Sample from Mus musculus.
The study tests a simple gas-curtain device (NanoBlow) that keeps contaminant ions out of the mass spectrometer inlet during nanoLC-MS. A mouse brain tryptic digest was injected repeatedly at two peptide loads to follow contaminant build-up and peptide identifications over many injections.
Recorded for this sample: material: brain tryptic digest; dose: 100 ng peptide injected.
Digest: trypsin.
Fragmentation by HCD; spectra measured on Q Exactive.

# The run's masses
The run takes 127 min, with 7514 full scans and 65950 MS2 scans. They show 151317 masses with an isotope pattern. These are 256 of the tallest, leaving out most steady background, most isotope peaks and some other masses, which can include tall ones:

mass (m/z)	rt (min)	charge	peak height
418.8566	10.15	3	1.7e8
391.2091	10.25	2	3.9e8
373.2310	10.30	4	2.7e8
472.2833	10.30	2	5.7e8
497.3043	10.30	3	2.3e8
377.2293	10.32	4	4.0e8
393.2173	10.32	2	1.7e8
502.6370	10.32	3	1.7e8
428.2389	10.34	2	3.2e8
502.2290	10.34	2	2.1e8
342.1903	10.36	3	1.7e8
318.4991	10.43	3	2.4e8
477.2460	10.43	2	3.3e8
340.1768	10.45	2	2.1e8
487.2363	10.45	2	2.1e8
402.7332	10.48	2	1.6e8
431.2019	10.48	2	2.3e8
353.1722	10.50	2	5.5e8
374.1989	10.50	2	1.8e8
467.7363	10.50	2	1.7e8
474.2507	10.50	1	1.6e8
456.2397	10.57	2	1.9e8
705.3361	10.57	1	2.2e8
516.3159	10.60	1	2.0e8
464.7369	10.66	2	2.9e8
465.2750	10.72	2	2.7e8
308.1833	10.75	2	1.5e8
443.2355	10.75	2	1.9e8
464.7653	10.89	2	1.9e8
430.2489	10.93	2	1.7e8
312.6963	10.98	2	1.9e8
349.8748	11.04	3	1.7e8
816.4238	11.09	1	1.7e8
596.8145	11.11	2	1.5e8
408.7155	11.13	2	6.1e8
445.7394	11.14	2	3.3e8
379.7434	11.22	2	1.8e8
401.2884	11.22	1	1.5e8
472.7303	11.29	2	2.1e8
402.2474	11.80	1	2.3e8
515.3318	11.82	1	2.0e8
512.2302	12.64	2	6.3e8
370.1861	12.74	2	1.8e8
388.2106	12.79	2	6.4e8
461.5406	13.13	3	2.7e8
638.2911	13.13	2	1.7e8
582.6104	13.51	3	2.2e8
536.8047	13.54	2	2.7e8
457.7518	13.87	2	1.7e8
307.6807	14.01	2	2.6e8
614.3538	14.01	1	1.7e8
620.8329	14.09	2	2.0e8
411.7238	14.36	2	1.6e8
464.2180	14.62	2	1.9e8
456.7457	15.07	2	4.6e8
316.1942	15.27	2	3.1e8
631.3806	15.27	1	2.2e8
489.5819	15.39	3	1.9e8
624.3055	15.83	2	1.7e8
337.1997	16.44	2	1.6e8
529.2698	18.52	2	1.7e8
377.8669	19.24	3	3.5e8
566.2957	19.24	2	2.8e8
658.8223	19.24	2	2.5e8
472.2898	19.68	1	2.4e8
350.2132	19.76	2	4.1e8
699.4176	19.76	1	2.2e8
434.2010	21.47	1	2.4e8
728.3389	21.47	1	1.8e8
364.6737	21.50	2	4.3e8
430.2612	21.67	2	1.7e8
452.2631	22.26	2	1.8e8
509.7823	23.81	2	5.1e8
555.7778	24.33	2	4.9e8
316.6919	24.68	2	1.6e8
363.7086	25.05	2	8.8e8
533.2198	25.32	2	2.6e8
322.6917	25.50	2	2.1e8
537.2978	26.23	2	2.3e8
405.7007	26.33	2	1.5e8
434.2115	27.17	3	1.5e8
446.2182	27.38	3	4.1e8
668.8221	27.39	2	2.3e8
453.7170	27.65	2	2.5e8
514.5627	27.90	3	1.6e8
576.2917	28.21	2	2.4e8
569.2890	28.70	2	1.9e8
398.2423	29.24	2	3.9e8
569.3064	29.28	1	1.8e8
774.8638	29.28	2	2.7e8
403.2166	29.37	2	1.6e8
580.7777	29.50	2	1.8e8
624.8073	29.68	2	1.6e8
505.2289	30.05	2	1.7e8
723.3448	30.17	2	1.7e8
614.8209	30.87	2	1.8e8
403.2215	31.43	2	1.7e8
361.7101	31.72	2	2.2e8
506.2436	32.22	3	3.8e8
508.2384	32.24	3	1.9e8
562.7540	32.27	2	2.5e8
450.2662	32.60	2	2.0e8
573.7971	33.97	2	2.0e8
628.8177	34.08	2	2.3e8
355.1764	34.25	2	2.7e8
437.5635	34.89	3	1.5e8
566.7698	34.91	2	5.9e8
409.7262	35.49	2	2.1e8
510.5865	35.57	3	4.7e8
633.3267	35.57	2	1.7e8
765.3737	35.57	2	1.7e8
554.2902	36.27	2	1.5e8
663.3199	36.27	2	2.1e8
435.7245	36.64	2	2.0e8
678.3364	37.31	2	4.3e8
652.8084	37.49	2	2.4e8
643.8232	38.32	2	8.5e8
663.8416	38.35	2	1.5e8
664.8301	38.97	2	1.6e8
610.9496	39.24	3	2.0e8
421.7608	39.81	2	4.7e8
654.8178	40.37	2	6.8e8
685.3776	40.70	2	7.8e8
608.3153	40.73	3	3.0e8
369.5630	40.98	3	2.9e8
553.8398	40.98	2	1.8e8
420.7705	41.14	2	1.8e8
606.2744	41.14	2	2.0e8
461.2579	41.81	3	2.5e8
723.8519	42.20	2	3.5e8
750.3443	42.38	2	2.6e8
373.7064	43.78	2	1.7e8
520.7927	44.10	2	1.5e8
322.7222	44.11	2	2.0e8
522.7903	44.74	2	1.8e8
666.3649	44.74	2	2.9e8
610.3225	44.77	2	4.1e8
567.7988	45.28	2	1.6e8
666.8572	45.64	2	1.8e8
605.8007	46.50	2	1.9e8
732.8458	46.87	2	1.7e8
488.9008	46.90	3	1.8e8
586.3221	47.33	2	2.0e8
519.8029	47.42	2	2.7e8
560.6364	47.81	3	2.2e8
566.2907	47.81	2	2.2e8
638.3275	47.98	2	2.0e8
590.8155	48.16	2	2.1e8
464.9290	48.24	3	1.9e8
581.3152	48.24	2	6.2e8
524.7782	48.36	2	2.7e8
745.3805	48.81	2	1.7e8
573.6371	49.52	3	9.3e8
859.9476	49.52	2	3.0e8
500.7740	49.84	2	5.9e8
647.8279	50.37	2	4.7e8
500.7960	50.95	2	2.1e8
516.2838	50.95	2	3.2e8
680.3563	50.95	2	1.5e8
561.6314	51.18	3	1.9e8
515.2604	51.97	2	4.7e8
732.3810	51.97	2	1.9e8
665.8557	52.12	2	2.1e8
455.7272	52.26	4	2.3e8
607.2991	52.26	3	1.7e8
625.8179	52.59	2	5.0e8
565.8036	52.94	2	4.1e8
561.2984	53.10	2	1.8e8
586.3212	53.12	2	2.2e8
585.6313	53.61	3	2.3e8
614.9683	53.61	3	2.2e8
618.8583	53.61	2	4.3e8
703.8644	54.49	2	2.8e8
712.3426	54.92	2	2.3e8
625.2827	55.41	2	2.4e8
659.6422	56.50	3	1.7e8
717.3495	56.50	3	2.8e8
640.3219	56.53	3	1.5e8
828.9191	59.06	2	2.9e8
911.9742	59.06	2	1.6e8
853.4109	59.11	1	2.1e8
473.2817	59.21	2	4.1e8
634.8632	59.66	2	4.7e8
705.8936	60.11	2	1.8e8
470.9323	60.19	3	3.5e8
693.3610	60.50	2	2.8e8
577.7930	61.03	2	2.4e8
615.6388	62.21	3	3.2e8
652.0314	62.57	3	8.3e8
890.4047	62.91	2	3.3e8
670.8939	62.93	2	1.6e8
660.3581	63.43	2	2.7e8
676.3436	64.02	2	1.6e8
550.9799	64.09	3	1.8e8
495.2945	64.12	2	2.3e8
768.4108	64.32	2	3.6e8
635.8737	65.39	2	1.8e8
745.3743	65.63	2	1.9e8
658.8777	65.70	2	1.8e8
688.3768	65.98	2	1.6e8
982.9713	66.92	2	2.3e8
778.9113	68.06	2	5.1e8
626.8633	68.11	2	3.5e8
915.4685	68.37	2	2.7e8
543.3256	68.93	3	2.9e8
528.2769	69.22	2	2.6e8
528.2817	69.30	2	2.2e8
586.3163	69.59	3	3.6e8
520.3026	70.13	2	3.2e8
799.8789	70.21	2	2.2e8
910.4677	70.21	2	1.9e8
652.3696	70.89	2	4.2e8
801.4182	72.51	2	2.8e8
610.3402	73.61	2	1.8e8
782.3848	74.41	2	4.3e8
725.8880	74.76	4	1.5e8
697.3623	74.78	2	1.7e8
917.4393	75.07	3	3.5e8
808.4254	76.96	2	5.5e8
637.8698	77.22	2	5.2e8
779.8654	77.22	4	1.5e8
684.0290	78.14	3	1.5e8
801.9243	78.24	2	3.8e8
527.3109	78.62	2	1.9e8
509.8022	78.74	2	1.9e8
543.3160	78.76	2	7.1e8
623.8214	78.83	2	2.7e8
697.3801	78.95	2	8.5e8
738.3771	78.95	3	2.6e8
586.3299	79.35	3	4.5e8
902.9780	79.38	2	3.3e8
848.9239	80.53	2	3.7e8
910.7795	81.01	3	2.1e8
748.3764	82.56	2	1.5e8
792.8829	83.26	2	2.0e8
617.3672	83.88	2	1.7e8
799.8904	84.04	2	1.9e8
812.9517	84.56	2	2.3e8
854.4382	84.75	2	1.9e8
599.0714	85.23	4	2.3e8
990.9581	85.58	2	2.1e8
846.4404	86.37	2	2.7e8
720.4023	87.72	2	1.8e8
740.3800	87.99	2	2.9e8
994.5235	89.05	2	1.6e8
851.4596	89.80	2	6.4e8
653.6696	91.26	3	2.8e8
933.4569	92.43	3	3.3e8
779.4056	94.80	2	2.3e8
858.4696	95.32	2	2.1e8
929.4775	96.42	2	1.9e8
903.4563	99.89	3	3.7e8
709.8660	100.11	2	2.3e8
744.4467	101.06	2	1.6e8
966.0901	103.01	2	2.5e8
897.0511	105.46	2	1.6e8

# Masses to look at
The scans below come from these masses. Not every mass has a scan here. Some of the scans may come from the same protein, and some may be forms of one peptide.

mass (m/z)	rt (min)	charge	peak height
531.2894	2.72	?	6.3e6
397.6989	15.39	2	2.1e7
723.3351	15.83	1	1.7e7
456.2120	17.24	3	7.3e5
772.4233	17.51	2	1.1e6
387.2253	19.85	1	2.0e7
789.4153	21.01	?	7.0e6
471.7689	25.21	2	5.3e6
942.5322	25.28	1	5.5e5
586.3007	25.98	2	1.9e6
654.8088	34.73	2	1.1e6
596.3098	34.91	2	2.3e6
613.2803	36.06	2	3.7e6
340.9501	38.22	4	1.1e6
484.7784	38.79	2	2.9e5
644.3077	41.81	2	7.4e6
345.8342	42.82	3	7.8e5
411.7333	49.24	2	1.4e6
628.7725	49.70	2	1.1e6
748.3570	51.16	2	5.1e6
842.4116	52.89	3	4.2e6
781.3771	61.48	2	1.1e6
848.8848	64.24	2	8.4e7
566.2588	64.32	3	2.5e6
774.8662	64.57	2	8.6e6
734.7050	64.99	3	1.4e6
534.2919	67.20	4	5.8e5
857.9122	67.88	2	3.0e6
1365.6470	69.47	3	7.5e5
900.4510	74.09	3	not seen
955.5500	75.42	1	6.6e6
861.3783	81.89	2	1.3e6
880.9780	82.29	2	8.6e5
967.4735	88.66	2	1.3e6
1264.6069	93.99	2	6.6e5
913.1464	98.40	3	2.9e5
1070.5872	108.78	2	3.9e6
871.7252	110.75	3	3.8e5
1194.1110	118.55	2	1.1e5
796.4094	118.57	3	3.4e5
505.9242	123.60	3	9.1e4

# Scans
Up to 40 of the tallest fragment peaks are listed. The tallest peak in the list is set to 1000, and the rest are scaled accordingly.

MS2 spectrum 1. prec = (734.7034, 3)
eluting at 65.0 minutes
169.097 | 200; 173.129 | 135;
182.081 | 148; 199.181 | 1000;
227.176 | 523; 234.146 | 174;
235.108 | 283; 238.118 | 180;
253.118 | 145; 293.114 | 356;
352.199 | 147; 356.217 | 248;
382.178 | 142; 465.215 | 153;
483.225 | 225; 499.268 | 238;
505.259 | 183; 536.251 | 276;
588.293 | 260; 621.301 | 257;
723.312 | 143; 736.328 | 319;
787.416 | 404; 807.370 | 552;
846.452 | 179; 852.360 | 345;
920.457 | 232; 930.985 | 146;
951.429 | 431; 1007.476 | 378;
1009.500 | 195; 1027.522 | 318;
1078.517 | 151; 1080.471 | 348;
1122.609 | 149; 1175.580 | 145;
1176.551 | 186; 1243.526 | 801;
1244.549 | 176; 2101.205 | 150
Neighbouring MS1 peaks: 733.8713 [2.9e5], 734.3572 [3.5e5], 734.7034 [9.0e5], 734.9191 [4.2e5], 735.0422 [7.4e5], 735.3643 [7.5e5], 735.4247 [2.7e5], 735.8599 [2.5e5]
Candidate: LTHFPTVSGSPASLADSMQQK (confidence 0.90)
Protein: Histocompatibility 13 (H13, A3KGR9)
Assignments: 621.301: y5, 736.328: y6, 807.370: y7, 920.457: y8, 1007.476: y9, 1078.517: y10, 1175.580: y11, 588.293: y11^2+, 352.199: b3, 499.268: b4, 1027.522: b10, 1009.500: b10-H2O, 505.259: b10-H2O^2+

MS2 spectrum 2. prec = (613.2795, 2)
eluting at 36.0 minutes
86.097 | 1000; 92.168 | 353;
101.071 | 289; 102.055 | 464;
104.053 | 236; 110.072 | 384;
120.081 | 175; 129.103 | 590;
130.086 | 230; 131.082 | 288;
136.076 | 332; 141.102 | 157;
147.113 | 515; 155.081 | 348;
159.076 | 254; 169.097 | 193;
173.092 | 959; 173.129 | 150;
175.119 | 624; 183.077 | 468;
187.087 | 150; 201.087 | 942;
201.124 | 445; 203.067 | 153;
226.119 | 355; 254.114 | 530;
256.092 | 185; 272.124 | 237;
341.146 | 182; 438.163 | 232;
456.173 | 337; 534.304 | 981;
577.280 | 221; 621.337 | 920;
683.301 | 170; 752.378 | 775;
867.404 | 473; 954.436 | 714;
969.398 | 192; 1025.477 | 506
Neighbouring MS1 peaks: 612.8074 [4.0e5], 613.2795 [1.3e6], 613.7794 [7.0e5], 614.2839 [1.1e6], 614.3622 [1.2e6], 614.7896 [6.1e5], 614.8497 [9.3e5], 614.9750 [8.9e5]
Candidate: EAASDMSPYVR (confidence 0.99)
Protein: AP-3 complex subunit beta-2 (Ap3b2, Q9JME5)
Assignments: 175.119: y1, 534.304: y4, 621.337: y5, 752.378: y6, 867.404: y7, 954.436: y8, 1025.477: y9, 201.087: b2, 272.124: b3, 183.077: b2-H2O, 254.114: b3-H2O, 341.146: b4-H2O, 456.173: b5-H2O, 102.055: a1, 173.092: a2, 131.082: AS-CO internal, 159.076: AS internal, 203.067: SD internal, 104.053: imm(M), 136.076: imm(Y)

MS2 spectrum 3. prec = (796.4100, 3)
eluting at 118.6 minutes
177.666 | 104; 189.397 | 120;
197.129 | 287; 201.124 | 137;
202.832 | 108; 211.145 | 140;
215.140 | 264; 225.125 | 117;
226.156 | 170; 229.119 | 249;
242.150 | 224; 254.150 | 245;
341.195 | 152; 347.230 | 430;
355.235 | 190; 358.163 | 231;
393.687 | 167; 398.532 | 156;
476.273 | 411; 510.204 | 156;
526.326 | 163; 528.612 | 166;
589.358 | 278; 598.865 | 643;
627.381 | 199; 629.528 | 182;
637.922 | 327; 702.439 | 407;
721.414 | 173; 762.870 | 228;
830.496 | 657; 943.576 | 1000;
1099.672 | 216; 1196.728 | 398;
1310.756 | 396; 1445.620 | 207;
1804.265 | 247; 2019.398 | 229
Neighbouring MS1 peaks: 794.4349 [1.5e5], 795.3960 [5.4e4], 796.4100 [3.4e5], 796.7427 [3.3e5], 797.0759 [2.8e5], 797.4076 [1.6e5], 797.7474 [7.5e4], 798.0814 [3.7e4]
Candidate: ELDLSNNC[Carbamidomethyl]MGGPGVLQLLESLK (confidence 0.99)
Protein: Ribonuclease inhibitor (Rnh1, Q91VI7)
Assignments: 347.230: y3, 476.273: y4, 589.358: y5, 702.439: y6, 830.496: y7, 943.576: y8, 1099.672: y10, 1196.728: y11, 598.865: y11^2+, 627.381: y12^2+, 1310.756: y13, 721.414: y14^2+, 358.163: b3, 225.125: b2-H2O, 215.140: a2, 201.124: LS internal, 229.119: LD internal, 242.150: LQ internal, 254.150: PGV internal, 355.235: LQL internal

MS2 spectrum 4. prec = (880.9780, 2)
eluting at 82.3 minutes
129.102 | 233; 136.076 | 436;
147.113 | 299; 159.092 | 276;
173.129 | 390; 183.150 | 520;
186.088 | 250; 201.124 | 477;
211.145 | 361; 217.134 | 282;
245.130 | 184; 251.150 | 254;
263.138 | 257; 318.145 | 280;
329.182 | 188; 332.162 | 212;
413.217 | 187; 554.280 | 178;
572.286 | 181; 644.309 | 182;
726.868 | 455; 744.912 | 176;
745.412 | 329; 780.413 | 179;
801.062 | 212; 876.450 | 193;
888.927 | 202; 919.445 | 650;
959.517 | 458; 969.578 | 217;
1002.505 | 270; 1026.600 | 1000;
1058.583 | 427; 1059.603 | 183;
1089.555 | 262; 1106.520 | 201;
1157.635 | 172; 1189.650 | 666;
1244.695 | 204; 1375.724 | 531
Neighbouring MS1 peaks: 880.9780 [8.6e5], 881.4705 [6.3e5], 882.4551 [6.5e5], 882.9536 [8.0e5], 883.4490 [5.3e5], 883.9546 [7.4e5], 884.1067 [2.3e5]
Candidate: SIGQWYGPNTVAQVLK (confidence 0.90)
Protein: Cysteine protease ATG4B (Atg4b, Q8BGE6)
Assignments: 147.113: y1, 969.578: y9, 1026.600: y10, 1189.650: y11, 1375.724: y12, 201.124: b2, 572.286: b5, 129.102: y1-H2O, 554.280: b5-H2O, 173.129: a2, 318.145: YGP internal, 136.076: imm(Y), 159.092: imm(W)

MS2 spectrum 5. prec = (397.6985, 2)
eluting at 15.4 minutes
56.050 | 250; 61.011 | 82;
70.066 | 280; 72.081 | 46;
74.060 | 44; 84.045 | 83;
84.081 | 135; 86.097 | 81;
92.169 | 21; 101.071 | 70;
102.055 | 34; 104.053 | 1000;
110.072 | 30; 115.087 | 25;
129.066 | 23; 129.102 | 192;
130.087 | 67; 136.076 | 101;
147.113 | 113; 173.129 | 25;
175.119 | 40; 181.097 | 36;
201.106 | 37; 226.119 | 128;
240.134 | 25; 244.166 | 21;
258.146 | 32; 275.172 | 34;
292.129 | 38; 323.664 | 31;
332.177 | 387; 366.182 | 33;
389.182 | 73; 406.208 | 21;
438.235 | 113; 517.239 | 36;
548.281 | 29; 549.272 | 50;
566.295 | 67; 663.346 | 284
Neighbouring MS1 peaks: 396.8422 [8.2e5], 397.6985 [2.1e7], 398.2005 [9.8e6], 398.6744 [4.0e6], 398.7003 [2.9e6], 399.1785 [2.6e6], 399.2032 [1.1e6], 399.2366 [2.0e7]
Candidate: KEMSGSR (confidence 0.80)
Protein: PDZ domain-containing protein 2 (Pdzd2, E9Q1M1), if the peptide is right
Assignments: 175.119: y1, 406.208: y4, 258.146: b2, 389.182: b3, 240.134: b2-H2O, 84.045: imm(E-H2O), 84.081: imm(K-NH3), 102.055: imm(E), 104.053: imm(M)

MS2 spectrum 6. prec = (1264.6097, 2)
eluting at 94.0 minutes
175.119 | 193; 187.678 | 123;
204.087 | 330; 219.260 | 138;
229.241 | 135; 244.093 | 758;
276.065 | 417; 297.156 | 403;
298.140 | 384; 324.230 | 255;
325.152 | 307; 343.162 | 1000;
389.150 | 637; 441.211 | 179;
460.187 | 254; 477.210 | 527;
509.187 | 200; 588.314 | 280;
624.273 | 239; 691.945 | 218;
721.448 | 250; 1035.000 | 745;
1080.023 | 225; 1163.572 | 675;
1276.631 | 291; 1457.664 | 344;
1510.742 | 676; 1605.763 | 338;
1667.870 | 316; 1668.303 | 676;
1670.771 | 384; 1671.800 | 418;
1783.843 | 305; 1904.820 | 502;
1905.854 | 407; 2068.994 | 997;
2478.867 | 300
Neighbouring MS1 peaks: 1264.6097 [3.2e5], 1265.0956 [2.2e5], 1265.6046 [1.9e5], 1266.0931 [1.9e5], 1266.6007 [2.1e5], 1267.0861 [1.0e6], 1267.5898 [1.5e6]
Candidate: DC[Carbamidomethyl]LAPSTLC[Carbamidomethyl]SFLSSSSGVAGVGAER (confidence 0.90)
Protein: Calcium/calmodulin-dependent protein kinase type 1D (Camk1d, Q8BW96)
Assignments: 175.119: y1, 588.314: y6, 1163.572: y13, 1276.631: y14, 1510.742: y16, 1670.771: y17, 1783.843: y18, 2068.994: y21, 1035.000: y21^2+, 276.065: b2, 389.150: b3, 460.187: b4

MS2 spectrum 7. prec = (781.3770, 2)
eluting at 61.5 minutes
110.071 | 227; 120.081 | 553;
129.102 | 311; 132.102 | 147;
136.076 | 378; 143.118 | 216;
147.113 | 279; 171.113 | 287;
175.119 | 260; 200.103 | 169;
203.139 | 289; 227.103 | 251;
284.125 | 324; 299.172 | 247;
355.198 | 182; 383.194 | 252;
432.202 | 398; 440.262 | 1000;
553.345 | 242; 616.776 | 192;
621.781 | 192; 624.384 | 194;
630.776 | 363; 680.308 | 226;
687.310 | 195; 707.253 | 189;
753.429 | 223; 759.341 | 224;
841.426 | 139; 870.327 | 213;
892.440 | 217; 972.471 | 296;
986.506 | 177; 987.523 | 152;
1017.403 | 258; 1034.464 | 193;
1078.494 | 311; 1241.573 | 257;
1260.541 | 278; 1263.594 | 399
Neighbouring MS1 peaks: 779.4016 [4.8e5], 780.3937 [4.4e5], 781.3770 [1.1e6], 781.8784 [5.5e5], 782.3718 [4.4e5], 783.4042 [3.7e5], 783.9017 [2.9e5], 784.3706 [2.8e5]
Candidate: VAQGQGEGEVGPEVAL plus a sodium ion in place of a proton (+21.982 Da), site not determined (confidence 0.90)
Protein: NADH dehydrogenase [ubiquinone] 1 beta subcomplex subunit 7 (Ndufb7, Q9CR61)
Assignments: 132.102: y1, 203.139: y2, 892.440: y9, 1078.494: y11, 1263.594: y13, 171.113: b2, 299.172: b3, 1034.464: b11, 1260.541: b13, 143.118: a2, 284.125: GPE internal, 383.194: VGPE internal

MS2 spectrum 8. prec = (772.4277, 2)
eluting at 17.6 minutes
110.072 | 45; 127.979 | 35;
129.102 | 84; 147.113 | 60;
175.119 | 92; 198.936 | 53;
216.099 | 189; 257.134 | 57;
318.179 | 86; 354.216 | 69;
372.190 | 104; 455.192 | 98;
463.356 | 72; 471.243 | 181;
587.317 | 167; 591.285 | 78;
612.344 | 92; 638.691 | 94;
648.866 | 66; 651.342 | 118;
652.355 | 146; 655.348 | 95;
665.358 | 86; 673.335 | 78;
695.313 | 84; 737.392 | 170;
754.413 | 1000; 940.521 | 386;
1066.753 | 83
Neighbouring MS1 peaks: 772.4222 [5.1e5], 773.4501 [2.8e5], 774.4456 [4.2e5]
Candidate: no peptide assigned

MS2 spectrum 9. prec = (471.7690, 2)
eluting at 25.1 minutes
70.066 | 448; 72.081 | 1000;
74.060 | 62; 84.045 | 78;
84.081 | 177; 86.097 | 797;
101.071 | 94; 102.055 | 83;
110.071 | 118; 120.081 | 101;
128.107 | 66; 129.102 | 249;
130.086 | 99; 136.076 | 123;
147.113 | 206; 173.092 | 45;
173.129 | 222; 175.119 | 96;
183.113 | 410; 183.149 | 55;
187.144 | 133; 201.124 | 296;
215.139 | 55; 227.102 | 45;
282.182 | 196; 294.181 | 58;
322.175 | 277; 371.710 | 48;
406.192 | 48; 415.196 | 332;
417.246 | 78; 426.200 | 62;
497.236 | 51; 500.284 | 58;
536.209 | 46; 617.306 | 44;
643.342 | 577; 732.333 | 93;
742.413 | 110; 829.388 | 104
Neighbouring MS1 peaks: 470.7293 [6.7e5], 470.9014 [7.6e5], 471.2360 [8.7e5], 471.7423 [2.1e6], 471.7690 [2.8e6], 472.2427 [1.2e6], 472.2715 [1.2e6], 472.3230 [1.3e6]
Candidate: VTVPEAQAK (confidence 0.99)
Protein: Sodium/potassium/calcium exchanger 2 (Slc24a2, Q8BUN9)
Assignments: 147.113: y1, 417.246: y4, 643.342: y6, 322.175: y6^2+, 742.413: y7, 371.710: y7^2+, 201.124: b2, 129.102: y1-H2O, 130.086: y1-NH3, 183.113: b2-H2O, 282.182: b3-H2O, 173.129: a2, 227.102: PE internal, 426.200: PEAQ internal, 497.236: PEAQA internal, 70.066: imm(P), 72.081: imm(V), 74.060: imm(T), 84.045: imm(E-H2O), 84.081: imm(K-NH3), 101.071: imm(Q), 102.055: imm(E)

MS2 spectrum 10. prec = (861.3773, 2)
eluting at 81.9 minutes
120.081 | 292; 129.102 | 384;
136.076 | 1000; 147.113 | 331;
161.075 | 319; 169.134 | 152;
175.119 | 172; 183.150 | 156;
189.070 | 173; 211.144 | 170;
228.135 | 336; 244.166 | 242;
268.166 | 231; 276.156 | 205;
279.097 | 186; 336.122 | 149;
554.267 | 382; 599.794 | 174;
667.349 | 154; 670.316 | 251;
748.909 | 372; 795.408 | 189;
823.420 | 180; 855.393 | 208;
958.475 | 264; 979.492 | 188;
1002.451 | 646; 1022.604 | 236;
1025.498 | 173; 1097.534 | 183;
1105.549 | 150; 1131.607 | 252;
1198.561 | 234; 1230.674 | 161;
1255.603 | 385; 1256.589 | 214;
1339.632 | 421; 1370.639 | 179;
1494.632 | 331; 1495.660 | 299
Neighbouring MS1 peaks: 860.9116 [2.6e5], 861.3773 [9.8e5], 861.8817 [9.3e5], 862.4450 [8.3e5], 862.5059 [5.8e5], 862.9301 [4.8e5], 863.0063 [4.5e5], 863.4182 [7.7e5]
Candidate: VQDC[Carbamidomethyl]NFYQIFMEK (confidence 0.90)
Protein: Ubiquitin carboxyl-terminal hydrolase CYLD (Cyld, Q80TQ2)
Assignments: 147.113: y1, 276.156: y2, 554.267: y4, 667.349: y5, 795.408: y6, 958.475: y7, 1105.549: y8, 1494.632: y11, 228.135: b2, 129.102: y1-H2O, 120.081: imm(F), 136.076: imm(Y)

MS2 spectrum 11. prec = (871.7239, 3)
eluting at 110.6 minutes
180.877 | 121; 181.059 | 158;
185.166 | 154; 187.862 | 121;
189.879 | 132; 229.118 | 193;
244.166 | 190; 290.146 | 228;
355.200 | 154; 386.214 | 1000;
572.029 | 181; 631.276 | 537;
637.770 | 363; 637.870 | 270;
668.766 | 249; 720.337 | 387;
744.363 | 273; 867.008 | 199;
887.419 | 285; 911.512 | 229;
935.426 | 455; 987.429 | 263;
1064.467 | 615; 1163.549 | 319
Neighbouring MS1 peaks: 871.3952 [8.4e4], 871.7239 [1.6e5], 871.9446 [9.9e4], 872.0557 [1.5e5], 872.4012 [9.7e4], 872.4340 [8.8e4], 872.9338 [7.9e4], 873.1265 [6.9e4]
Candidate: ELHDMFVDMAM[Oxidation]LVESQGEMIDR selected as M+1 (confidence 0.55); alternatively ELHDMFVDM[Oxidation]AMLVESQGEMIDR selected as M+1 (confidence 0.30)
Too few site-determining ions to place the modification firmly.
Protein: Syntaxin-1B (Stx1b, P61264)
Assignments for the first candidate: 290.146: y2, 720.337: y6, 935.426: y8, 1064.467: y9, 1163.549: y10, 987.429: b8, 668.766: b11^2+

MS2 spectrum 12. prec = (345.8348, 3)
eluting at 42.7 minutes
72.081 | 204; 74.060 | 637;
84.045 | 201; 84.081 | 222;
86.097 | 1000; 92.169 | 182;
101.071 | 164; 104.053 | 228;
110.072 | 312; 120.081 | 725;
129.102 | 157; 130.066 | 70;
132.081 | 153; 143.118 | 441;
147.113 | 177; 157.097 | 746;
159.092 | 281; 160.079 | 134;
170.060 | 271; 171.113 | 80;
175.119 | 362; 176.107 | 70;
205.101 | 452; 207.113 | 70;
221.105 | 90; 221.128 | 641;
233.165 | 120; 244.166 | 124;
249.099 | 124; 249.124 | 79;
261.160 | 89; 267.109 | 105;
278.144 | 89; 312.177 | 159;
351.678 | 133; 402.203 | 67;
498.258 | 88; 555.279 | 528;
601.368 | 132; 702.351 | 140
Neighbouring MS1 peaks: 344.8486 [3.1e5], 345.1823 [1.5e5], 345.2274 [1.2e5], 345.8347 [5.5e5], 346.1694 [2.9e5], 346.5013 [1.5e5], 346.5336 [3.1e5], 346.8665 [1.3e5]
Candidate: TMTFGWHR (confidence 0.99)
Protein: Probable proton-coupled zinc antiporter SLC30A3 (Slc30a3, P97441)
Assignments: 175.119: y1, 312.177: y2, 498.258: y3, 555.279: y4, 278.144: y4^2+, 702.351: y5, 351.678: y5^2+, 402.203: y6^2+, 74.060: a1, 205.101: a2, 221.128: TF-CO internal, 249.124: TF internal, 104.053: imm(M), 110.072: imm(H), 120.081: imm(F), 159.092: imm(W)

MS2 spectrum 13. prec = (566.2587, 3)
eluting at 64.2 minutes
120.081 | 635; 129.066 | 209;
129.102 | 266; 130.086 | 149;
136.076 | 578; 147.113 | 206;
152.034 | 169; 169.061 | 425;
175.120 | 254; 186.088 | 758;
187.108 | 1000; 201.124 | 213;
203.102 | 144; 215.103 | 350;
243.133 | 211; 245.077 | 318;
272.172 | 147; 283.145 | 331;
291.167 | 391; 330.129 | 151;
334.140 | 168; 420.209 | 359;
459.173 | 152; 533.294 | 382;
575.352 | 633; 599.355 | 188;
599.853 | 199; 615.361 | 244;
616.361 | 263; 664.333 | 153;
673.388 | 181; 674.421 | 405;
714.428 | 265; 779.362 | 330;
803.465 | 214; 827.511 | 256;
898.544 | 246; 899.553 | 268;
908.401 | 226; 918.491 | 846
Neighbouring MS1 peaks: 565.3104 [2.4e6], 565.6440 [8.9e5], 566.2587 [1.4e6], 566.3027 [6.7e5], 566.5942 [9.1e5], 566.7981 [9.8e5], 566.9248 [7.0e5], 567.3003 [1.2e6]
Candidate: TTTNEELEDMLESGK (confidence 0.99)
Protein: Syntaxin-1B (Stx1b, P61264)
Assignments: 147.113: y1, 291.167: y3, 420.209: y4, 533.294: y5, 664.333: y6, 779.362: y7, 908.401: y8, 203.102: b2, 129.102: y1-H2O, 130.086: y1-NH3, 187.108: y2-NH3
Likely also present: DVDEVSSLLR (2+, m/z 566.80): 175.120: y1, 215.103: b2, 330.129: b3, 459.173: b4, 575.352: y5, 674.421: y6, 803.465: y7, 918.491: y8

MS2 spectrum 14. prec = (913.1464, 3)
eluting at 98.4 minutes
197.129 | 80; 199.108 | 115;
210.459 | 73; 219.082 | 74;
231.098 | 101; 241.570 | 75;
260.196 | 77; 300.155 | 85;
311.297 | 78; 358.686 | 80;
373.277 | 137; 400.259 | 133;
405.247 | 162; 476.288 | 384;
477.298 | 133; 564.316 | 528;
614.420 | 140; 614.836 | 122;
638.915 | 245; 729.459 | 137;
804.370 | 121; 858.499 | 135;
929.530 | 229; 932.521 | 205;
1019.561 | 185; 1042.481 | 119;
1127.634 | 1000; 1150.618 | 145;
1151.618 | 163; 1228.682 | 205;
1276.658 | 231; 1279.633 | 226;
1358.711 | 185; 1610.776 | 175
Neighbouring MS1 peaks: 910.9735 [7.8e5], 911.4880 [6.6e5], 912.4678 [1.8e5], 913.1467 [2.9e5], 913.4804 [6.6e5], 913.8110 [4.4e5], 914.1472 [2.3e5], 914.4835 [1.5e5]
Candidate: APPPLPPVYSMETETPTAEDIQLLK (confidence 0.99)
Protein: Serine/threonine-protein phosphatase 2A 56 kDa regulatory subunit (Ppp2r5d, Q7TNL5)
Assignments: 260.196: y2, 373.277: y3, 614.420: y5, 729.459: y6, 858.499: y7, 929.530: y8, 1127.634: y10, 564.316: y10^2+, 1228.682: y11, 614.836: y11^2+, 476.288: b5, 932.521: b9, 1019.561: b10, 1150.618: b11, 1279.633: b12, 1610.776: b15, 1276.658: y23-NH3^2+, 197.129: PV internal, 199.108: TP internal, 231.098: ET internal, 300.155: TPT internal, 405.247: PPPL internal, 1151.618: b11 13C

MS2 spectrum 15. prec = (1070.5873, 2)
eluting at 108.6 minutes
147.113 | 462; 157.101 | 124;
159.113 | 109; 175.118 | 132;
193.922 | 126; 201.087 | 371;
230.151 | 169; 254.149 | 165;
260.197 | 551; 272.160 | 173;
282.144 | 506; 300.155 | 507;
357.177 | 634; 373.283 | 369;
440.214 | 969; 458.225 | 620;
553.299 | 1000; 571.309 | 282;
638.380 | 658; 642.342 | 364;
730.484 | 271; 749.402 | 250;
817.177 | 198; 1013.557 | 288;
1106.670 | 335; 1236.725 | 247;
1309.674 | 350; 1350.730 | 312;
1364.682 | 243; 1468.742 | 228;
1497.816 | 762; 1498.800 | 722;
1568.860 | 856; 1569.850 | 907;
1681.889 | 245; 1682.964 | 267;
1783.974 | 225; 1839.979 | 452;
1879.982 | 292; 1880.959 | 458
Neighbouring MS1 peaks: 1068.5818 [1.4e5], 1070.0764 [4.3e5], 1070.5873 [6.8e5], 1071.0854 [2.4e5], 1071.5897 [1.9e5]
Candidate: NIETLKAELFEYTQSILK (confidence 0.70); alternatively NIETKLAELFEYTQSILK (confidence 0.05)
These differ by one swap of neighbours.
Assignments for the first candidate: 147.113: y1, 260.197: y2, 373.283: y3, 1569.850: y13, 1783.974: y15, 1013.557: y17^2+, 357.177: b3, 458.225: b4, 571.309: b5, 1880.959: b16, 440.214: b4-H2O, 553.299: b5-H2O, 201.087: AE internal

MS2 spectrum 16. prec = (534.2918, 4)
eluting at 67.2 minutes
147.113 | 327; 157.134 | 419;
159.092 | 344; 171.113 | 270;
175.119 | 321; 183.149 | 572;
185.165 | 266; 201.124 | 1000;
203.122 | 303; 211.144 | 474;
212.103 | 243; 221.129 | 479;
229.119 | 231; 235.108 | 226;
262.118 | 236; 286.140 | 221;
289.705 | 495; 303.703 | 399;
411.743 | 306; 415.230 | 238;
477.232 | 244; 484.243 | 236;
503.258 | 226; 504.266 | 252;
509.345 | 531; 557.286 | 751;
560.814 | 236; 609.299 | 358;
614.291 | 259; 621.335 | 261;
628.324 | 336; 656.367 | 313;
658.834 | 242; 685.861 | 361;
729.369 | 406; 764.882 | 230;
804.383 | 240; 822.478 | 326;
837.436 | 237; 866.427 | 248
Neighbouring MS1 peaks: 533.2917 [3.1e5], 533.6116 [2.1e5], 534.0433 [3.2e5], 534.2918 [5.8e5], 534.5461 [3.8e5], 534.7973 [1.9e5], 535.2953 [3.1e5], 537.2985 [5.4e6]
Candidate: LGKPLPPN[Deamidated]VGFFHTAPPMGR (confidence 0.50); alternatively LGKPLPPNVGFFHTAPPMGR selected as M+1 (confidence 0.40)
The extra dalton could be deamidation or an isotope peak.
Protein: Serine/threonine-protein kinase WNK2 (Wnk2, Q3UH66)
Assignments for the first candidate: 175.119: y1, 557.286: y5, 628.324: y6, 729.369: y7, 866.427: y8, 609.299: y11^2+, 658.834: y12^2+, 171.113: b2, 509.345: b5, 303.703: b6^2+

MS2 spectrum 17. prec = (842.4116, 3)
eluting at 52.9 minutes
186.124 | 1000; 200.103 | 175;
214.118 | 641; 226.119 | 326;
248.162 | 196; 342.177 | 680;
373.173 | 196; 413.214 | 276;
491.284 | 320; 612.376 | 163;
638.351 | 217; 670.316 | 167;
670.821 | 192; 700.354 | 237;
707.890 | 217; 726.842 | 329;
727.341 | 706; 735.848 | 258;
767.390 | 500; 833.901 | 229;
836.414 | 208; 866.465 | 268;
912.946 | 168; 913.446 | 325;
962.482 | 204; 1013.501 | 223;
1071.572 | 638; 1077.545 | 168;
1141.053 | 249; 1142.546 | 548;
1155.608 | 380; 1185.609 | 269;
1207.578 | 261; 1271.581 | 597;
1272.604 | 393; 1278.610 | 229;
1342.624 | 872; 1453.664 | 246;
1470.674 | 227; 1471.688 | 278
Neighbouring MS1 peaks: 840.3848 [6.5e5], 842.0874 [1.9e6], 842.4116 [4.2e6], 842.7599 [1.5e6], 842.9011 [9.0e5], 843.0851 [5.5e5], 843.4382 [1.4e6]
Candidate: DKEDLVC[Carbamidomethyl]SAALHNPQESPATLTK selected as M+1 (confidence 0.55)
Protein: Reticulon-4 (Rtn4, Q99P72), if the peptide is right
Assignments: 248.162: y2, 1071.572: y10, 1185.609: y11, 912.946: y17^2+, 962.482: y18^2+, 1141.053: y21^2+, 373.173: b3, 700.354: b6, 670.316: b12^2+, 1453.664: b13, 727.341: b13^2+, 612.376: y6-H2O, 226.119: b2-H2O, 836.414: parent-NH3^3+, 670.821: b12^2+ 13C, 913.446: y17^2+ 13C

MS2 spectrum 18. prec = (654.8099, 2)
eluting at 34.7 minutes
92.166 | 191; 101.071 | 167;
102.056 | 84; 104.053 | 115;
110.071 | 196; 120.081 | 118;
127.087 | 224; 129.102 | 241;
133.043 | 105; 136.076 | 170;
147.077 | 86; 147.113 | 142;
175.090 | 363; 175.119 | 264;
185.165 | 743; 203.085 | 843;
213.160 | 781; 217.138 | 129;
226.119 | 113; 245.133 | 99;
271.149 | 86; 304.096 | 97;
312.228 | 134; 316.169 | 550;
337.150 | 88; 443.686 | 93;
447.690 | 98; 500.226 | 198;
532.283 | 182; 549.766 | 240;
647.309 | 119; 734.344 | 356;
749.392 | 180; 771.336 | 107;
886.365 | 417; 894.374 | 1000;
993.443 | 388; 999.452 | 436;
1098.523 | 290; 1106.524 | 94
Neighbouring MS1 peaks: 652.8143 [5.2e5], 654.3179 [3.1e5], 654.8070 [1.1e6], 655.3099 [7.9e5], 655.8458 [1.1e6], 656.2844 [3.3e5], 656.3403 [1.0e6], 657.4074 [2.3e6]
Candidate: AMLVC[Carbamidomethyl]SDAATNR (confidence 0.99)
Protein: Semaphorin-7A (Sema7a, Q9QUR8)
Assignments: 175.119: y1, 532.283: y5, 647.309: y6, 734.344: y7, 894.374: y8, 447.690: y8^2+, 993.443: y9, 1106.524: y10, 203.085: b2, 316.169: b3, 271.149: y2-H2O, 175.090: a2, 185.165: LV-CO internal, 213.160: LV internal, 217.138: ML-CO internal, 245.133: ML internal, 104.053: imm(M), 133.043: imm(C(cam))

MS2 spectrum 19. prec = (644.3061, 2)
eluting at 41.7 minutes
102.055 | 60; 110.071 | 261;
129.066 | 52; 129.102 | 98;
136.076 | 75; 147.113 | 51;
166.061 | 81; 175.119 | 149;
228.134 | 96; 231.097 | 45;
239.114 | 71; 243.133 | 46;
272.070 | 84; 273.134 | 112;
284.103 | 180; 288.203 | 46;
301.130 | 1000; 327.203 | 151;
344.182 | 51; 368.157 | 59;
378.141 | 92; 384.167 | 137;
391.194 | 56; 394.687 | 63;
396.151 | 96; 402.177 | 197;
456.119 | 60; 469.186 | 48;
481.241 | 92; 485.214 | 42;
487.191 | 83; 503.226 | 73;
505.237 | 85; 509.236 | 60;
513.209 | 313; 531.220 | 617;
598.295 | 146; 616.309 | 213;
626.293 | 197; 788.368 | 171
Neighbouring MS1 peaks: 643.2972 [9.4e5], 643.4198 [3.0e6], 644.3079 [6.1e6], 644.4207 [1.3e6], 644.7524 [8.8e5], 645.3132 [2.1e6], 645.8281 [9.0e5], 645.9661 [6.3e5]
Candidate: no peptide assigned

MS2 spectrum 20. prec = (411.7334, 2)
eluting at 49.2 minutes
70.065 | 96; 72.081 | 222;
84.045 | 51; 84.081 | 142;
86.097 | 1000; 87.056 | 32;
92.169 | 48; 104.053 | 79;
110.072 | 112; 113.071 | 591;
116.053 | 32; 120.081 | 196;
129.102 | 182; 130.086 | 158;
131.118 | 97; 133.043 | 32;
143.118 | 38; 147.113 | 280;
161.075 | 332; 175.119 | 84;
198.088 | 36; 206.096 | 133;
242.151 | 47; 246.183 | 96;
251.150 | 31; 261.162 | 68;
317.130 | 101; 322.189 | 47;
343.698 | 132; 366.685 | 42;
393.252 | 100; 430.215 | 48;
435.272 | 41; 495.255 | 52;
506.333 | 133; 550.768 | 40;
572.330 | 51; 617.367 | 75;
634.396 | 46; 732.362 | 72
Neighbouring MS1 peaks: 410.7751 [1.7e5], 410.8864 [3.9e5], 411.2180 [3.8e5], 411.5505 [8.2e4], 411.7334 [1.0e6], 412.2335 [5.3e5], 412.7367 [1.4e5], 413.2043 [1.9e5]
Candidate: QMGIFVK (confidence 0.90)
Protein: PDZ domain-containing protein 2 (Pdzd2, E9Q1M1)
Assignments: 147.113: y1, 246.183: y2, 393.252: y3, 506.333: y4, 317.130: b3, 430.215: b4, 129.102: y1-H2O, 130.086: y1-NH3, 261.162: IF internal, 72.081: imm(V), 84.045: imm(Q-NH3), 84.081: imm(K-NH3), 86.097: imm(L/I), 104.053: imm(M), 120.081: imm(F)

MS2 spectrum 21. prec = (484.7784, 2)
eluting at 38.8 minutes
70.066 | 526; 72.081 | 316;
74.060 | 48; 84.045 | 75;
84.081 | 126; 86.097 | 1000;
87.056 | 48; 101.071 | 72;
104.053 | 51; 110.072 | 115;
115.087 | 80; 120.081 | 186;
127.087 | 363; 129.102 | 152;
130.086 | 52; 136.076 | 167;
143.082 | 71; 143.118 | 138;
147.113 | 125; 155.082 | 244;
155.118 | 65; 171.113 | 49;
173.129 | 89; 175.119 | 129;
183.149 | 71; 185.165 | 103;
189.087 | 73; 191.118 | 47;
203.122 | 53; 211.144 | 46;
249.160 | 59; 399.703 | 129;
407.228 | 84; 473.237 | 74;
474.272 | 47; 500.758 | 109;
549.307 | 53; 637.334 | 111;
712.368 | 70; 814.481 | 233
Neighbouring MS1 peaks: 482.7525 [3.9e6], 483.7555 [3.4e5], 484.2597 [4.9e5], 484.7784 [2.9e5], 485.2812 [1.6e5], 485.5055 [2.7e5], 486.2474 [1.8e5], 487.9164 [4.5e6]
Candidate: GPPTSVAALR (confidence 0.40)
Protein: Breakpoint cluster region protein (Bcr, Q6PAJ1), if the peptide is right
Assignments: 175.119: y1, 814.481: y8, 155.082: b2, 127.087: a2, 115.087: AA-CO internal, 143.082: AA internal, 143.118: VA-CO internal, 171.113: VA internal, 189.087: TS internal, 70.066: imm(P), 72.081: imm(V), 74.060: imm(T), 86.097: imm(L/I)

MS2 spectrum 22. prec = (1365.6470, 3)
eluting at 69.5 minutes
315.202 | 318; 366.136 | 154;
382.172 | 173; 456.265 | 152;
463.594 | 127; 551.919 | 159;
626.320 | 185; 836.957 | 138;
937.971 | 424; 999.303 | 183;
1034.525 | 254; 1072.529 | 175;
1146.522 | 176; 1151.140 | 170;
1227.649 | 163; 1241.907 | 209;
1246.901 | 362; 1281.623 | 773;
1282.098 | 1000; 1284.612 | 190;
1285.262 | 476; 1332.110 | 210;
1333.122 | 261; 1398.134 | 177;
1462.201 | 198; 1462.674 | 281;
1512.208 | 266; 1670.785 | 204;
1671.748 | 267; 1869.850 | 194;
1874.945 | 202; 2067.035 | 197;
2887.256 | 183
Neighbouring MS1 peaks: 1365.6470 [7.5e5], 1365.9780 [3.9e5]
Candidate: IELPNSTSTEVEMTPSSEASEPVQNGNLSHNIEAADAPK selected as M+1 (confidence 0.45); alternatively IELPNSTSTEVEMTPSSEASEPVQN[Deamidated]GNLSHNIEAADAPK (confidence 0.05)
The extra dalton could be deamidation or an isotope peak.
Protein: Sodium/potassium/calcium exchanger 2 (Slc24a2, Q8BUN9), if the peptide is right
Assignments for the first candidate: 315.202: y3, 1874.945: y18, 937.971: y18^2+, 1281.623: y25^2+, 1332.110: y26^2+, 1462.201: y28^2+, 1869.850: y36^2+, 1284.612: y37^3+, 1072.529: b10

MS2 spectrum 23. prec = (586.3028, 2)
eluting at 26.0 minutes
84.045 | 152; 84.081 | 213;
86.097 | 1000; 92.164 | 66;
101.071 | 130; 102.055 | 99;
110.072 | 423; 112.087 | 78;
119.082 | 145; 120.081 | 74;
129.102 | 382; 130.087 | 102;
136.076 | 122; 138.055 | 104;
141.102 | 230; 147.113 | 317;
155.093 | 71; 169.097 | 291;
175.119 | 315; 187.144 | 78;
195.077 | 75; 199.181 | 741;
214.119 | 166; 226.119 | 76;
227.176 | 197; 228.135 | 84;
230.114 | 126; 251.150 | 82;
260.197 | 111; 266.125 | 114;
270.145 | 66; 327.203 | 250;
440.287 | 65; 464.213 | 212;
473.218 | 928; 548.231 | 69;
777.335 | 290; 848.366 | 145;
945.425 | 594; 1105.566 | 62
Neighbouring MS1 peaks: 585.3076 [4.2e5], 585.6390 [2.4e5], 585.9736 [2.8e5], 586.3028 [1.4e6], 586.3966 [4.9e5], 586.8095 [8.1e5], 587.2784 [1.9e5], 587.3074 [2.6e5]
Candidate: IIPATQEEDR (confidence 0.99)
Protein: MAGUK p55 subfamily member 3 (Mpp3, O88910)
Assignments: 175.119: y1, 548.231: y4, 777.335: y6, 945.425: y8, 473.218: y8^2+, 227.176: b2, 464.213: y8-H2O^2+, 199.181: a2, 141.102: PA-CO internal, 169.097: PA internal, 230.114: TQ internal, 270.145: PAT internal, 84.045: imm(E-H2O), 86.097: imm(L/I), 101.071: imm(Q), 102.055: imm(E), 112.087: imm(R-NH3)

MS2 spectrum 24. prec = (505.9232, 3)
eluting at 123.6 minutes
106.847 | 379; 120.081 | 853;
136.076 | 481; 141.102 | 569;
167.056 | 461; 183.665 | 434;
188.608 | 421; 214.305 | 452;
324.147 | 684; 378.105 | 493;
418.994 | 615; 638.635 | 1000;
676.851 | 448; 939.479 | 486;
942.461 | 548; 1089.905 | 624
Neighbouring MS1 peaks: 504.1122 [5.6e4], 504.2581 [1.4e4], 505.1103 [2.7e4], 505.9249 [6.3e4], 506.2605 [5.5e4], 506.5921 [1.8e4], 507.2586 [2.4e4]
Candidate: none found

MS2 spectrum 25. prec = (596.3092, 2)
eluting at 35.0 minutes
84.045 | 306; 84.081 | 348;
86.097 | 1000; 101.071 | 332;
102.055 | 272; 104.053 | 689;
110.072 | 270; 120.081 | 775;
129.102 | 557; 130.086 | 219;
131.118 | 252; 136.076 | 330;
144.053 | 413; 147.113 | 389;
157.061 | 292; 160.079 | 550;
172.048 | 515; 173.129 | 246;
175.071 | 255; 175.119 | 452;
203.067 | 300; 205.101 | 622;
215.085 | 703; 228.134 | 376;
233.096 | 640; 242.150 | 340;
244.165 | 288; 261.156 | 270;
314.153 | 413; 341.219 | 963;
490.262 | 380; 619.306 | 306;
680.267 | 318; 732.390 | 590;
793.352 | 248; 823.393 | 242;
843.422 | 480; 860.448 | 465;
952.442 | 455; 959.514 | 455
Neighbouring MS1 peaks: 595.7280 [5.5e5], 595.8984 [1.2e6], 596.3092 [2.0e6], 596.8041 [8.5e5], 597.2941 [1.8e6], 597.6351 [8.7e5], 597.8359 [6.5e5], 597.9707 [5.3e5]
Candidate: MTVQLETQNK (confidence 0.99)
Protein: Biliverdin reductase A (Blvra, Q9CY64)
Assignments: 147.113: y1, 261.156: y2, 490.262: y4, 619.306: y5, 732.390: y6, 860.448: y7, 959.514: y8, 233.096: b2, 129.102: y1-H2O, 130.086: y1-NH3, 843.422: y7-NH3, 215.085: b2-H2O, 314.153: b3-H2O, 205.101: a2, 228.134: VQ internal, 242.150: QL internal, 341.219: VQL internal, 84.045: imm(E-H2O), 84.081: imm(K-NH3), 86.097: imm(L/I), 101.071: imm(Q), 102.055: imm(E), 104.053: imm(M)

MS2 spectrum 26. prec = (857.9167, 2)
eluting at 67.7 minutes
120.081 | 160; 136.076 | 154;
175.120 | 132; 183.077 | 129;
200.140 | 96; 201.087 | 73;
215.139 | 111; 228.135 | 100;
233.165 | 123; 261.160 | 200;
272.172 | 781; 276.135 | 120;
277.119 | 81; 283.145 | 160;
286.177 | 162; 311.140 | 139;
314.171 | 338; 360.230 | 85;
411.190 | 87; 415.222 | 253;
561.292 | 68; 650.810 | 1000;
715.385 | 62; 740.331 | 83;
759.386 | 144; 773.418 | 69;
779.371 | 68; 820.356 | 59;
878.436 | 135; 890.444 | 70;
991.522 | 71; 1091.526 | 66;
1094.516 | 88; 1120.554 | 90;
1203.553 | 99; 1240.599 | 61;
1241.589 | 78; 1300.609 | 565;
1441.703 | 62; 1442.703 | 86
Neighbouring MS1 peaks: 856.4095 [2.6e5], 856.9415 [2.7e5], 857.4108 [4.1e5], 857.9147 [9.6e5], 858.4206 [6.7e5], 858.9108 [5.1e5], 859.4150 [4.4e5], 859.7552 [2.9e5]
Candidate: [Acetyl]-SALTPPTDMPTPTTDK (confidence 0.90)
Protein: Protein RUFY3 (Rufy3, Q9D394)
Assignments: 561.292: y5, 759.386: y7, 890.444: y8, 1203.553: y11, 1300.609: y12, 650.810: y12^2+, 201.087: b2, 314.171: b3, 415.222: b4, 183.077: b2-H2O, 286.177: a3, 215.139: LT internal, 411.190: PPTD internal

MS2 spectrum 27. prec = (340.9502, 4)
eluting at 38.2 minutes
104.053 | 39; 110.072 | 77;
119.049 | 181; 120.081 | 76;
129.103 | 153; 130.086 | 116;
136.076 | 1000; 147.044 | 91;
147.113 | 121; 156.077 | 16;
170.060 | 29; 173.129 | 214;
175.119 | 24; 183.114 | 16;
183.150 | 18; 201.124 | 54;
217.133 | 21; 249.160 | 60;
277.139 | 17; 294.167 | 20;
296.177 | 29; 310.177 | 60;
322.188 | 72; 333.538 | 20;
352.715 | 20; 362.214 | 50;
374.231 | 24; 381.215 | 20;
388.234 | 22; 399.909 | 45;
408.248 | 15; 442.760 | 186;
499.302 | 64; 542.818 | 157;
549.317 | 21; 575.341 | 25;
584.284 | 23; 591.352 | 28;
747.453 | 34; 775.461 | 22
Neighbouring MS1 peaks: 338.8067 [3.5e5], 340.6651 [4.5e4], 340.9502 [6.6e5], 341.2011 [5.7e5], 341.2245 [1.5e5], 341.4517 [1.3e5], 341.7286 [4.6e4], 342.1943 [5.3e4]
Candidate: YISIHRPLAYK (confidence 0.99)
Protein: Cannabinoid receptor 1 (Cnr1, P47746)
Assignments: 147.113: y1, 310.177: y2, 381.215: y3, 591.352: y5, 296.177: y5^2+, 747.453: y6, 374.231: y6^2+, 442.760: y7^2+, 499.302: y8^2+, 542.818: y9^2+, 362.214: y9^3+, 399.909: y10^3+, 129.103: y1-H2O, 130.086: y1-NH3, 249.160: a2, 173.129: IS-CO internal, 183.114: IS-H2O internal, 201.124: IS internal, 294.167: HR internal, 110.072: imm(H), 136.076: imm(Y)

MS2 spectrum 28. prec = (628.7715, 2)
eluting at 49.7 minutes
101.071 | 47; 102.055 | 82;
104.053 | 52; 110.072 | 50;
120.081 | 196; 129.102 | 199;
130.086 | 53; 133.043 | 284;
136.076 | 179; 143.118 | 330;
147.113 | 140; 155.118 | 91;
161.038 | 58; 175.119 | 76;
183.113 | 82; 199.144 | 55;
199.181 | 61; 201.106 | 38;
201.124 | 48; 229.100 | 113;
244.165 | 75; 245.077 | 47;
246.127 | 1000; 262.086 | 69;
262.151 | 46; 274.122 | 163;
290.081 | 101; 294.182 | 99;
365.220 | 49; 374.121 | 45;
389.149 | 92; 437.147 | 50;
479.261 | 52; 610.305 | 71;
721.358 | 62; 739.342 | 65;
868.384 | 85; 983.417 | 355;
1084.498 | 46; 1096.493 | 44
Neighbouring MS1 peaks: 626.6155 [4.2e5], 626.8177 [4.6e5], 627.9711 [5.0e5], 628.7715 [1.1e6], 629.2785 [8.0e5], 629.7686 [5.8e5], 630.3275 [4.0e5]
Candidate: C[Carbamidomethyl]LDEEMNAFK (confidence 0.99)
Protein: Septin-6 (Septin6, Q9R1T4)
Assignments: 147.113: y1, 294.182: y2, 365.220: y3, 479.261: y4, 610.305: y5, 739.342: y6, 868.384: y7, 983.417: y8, 1096.493: y9, 274.122: b2, 389.149: b3, 129.102: y1-H2O, 130.086: y1-NH3, 133.043: a1, 246.127: a2, 245.077: DE internal, 374.121: DEE internal, 102.055: imm(E), 104.053: imm(M), 120.081: imm(F)

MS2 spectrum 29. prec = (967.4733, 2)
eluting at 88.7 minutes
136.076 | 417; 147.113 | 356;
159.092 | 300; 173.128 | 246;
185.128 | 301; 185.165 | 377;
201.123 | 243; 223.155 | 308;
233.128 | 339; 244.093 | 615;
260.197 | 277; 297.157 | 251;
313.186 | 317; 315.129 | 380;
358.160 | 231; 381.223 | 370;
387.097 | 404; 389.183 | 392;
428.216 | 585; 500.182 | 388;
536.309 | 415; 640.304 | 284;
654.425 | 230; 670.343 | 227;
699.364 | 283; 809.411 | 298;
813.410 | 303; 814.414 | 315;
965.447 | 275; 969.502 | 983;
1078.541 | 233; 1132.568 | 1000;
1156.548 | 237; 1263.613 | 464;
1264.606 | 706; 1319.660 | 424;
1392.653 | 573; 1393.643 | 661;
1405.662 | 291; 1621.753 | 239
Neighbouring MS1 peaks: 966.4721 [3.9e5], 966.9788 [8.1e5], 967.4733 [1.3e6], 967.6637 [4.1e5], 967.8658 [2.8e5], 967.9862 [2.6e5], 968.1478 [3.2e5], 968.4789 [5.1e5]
Candidate: IAQDLEMYGVNYFEIK selected as M+1 (confidence 0.80)
Protein: Radixin (Rdx, P26043), if the peptide is right
Assignments: 147.113: y1, 260.197: y2, 536.309: y4, 699.364: y5, 813.410: y6, 969.502: y8, 1132.568: y9, 1263.613: y10, 1392.653: y11, 185.128: b2, 313.186: b3, 428.216: b4, 670.343: b6, 244.093: QD internal, 315.129: AQD internal, 358.160: DLE internal, 136.076: imm(Y), 814.414: y6 13C, 1264.606: y10 13C

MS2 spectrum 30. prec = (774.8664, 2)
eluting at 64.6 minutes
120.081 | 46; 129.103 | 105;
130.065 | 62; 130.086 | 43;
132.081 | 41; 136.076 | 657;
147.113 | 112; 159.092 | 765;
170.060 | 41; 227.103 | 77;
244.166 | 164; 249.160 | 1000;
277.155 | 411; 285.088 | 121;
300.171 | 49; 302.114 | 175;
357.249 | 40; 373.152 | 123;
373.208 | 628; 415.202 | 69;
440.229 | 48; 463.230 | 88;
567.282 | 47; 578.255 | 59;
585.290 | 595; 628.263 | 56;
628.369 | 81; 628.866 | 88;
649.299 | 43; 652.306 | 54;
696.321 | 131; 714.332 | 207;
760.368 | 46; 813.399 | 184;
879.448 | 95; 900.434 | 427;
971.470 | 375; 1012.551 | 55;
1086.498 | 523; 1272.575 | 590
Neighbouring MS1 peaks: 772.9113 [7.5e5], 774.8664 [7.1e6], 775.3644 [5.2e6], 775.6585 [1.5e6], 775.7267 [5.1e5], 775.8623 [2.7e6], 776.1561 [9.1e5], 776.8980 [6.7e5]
Candidate: YLWDASVEPDPEK (confidence 0.99)
Protein: NADH dehydrogenase [ubiquinone] 1 beta subcomplex subunit 7 (Ndufb7, Q9CR61)
Assignments: 147.113: y1, 373.208: y3, 585.290: y5, 714.332: y6, 813.399: y7, 900.434: y8, 971.470: y9, 1086.498: y10, 1272.575: y11, 277.155: b2, 463.230: b3, 649.299: b5, 129.103: y1-H2O, 130.086: y1-NH3, 567.282: y5-H2O, 696.321: y6-H2O, 249.160: a2, 227.103: EP internal, 300.171: LW internal, 302.114: WD internal, 373.152: WDA internal, 136.076: imm(Y), 159.092: imm(W)

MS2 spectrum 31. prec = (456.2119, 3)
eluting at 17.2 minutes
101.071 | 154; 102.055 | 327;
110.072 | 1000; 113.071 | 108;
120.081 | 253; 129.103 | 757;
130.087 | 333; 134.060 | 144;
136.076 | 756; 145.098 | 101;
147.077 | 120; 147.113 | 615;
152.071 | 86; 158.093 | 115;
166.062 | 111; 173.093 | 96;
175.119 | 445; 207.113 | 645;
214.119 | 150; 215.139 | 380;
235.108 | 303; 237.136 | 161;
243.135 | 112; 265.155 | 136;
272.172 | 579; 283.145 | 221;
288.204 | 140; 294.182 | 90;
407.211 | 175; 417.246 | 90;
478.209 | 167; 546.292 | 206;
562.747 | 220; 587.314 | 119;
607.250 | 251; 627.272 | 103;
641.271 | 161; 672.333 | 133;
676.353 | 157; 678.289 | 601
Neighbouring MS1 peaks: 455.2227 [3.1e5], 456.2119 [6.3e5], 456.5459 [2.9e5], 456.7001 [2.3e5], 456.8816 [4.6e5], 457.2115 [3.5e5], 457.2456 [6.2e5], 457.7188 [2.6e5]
Candidate: LEGMAFHHC[Carbamidomethyl]HK (confidence 0.90)
Protein: Probable proton-coupled zinc antiporter SLC30A3 (Slc30a3, P97441)
Assignments: 147.113: y1, 562.747: y9^2+, 627.272: y10^2+, 243.135: b2, 129.103: y1-H2O, 130.087: y1-NH3, 215.139: a2, 102.055: imm(E), 110.072: imm(H), 120.081: imm(F)

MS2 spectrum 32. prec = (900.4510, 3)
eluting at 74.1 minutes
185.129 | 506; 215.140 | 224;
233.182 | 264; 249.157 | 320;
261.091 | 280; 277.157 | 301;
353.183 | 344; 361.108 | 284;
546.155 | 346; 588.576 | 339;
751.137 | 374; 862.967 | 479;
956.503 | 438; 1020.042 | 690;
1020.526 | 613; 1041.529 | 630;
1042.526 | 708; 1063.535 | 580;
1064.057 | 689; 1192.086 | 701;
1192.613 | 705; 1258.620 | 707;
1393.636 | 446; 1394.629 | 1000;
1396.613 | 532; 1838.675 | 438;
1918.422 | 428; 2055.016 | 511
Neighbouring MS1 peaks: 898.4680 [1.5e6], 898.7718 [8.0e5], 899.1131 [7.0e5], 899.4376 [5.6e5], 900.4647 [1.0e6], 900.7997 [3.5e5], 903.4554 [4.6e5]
Candidate: AIMEQSGAWVQLSQKPDGIN[Deamidated]LQER (confidence 0.45); alternatively AIMEQSGAWVQLSQKPDGINLQ[Deamidated]ER (confidence 0.25); alternatively AIMEQSGAWVQ[Deamidated]LSQKPDGINLQER (confidence 0.05); alternatively AIMEQSGAWVQLSQ[Deamidated]KPDGINLQER (confidence 0.05)
Too few site-determining ions to place the modification firmly.
Protein: RNA-binding protein Nova-1 (Nova1, Q9JKN6), if the peptide is right
Assignments for the first candidate: 1042.526: y9, 956.503: y16^2+, 1064.057: y19^2+, 1192.613: y21^2+, 185.129: b2, 1020.526: b19^2+

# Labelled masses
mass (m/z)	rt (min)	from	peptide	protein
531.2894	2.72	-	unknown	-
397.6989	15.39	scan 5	KEMSGSR (uncertain)	Pdzd2, if the peptide is right
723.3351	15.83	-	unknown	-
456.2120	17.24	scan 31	LEGMAFHHC[Carbamidomethyl]HK	Slc30a3
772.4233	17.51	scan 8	unknown	-
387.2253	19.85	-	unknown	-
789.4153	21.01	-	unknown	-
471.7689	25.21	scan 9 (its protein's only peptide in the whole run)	VTVPEAQAK	Slc24a2 (rests on one peptide)
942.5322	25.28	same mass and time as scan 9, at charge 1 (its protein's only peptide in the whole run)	VTVPEAQAK	Slc24a2 (rests on one peptide)
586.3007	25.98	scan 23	IIPATQEEDR	Mpp3
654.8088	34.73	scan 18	AMLVC[Carbamidomethyl]SDAATNR	Sema7a
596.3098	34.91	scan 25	MTVQLETQNK	Blvra
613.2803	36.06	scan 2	EAASDMSPYVR	Ap3b2
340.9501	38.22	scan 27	YISIHRPLAYK	Cnr1
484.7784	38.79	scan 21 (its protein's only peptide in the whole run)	GPPTSVAALR (only a guess)	Bcr, if the peptide is right (rests on one peptide)
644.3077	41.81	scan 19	unknown	-
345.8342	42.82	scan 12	TMTFGWHR	Slc30a3
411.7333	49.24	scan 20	QMGIFVK	Pdzd2
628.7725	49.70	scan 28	C[Carbamidomethyl]LDEEMNAFK	Septin6
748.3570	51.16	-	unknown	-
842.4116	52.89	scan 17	DKEDLVC[Carbamidomethyl]SAALHNPQESPATLTK selected as M+1 (uncertain)	Rtn4, if the peptide is right
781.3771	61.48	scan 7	VAQGQGEGEVGPEVAL with a sodium ion in place of a proton (+21.982 Da) (unlocalised)	Ndufb7
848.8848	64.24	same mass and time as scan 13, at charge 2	TTTNEELEDMLESGK	Stx1b
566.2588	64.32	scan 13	TTTNEELEDMLESGK	Stx1b
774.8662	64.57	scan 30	YLWDASVEPDPEK	Ndufb7
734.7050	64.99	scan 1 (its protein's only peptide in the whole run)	LTHFPTVSGSPASLADSMQQK	H13 (rests on one peptide)
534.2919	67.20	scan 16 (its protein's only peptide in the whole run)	LGKPLPPN[Deamidated]VGFFHTAPPMGR (uncertain)	Wnk2 (rests on one peptide)
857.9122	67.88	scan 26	[Acetyl]-SALTPPTDMPTPTTDK	Rufy3
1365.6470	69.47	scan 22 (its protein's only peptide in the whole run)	IELPNSTSTEVEMTPSSEASEPVQNGNLSHNIEAADAPK selected as M+1 (only a guess)	Slc24a2, if the peptide is right (rests on one peptide)
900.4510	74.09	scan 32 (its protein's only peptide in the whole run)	AIMEQSGAWVQLSQKPDGIN[Deamidated]LQER (only a guess)	Nova1, if the peptide is right (rests on one peptide)
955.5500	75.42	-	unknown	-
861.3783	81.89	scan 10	VQDC[Carbamidomethyl]NFYQIFMEK	Cyld
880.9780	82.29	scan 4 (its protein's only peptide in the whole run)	SIGQWYGPNTVAQVLK	Atg4b (rests on one peptide)
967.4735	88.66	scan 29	IAQDLEMYGVNYFEIK selected as M+1 (uncertain)	Rdx, if the peptide is right
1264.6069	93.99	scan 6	DC[Carbamidomethyl]LAPSTLC[Carbamidomethyl]SFLSSSSGVAGVGAER	Camk1d
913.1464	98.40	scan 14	APPPLPPVYSMETETPTAEDIQLLK	Ppp2r5d
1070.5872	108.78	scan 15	NIETLKAELFEYTQSILK (uncertain)	-
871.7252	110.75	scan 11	ELHDMFVDMAM[Oxidation]LVESQGEMIDR selected as M+1 (site uncertain)	Stx1b
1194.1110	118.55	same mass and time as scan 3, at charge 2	ELDLSNNC[Carbamidomethyl]MGGPGVLQLLESLK	Rnh1
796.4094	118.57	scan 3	ELDLSNNC[Carbamidomethyl]MGGPGVLQLLESLK	Rnh1
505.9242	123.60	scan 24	unknown	-

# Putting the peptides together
- Scans 7 and 30: 2 peptides of NADH dehydrogenase [ubiquinone] 1 beta subcomplex subunit 7 (Ndufb7, Q9CR61). These scans cover residues 9-21 and 122-137 of its 137 residues.
- Scans 11 and 13: 2 peptides of Syntaxin-1B (Stx1b, P61264). These scans cover residues 158-172 and 210-231 of its 288 residues.
- Scans 12 and 31: 2 peptides of Probable proton-coupled zinc antiporter SLC30A3 (Slc30a3, P97441). These scans cover residues 47-57 and 133-140 of its 388 residues.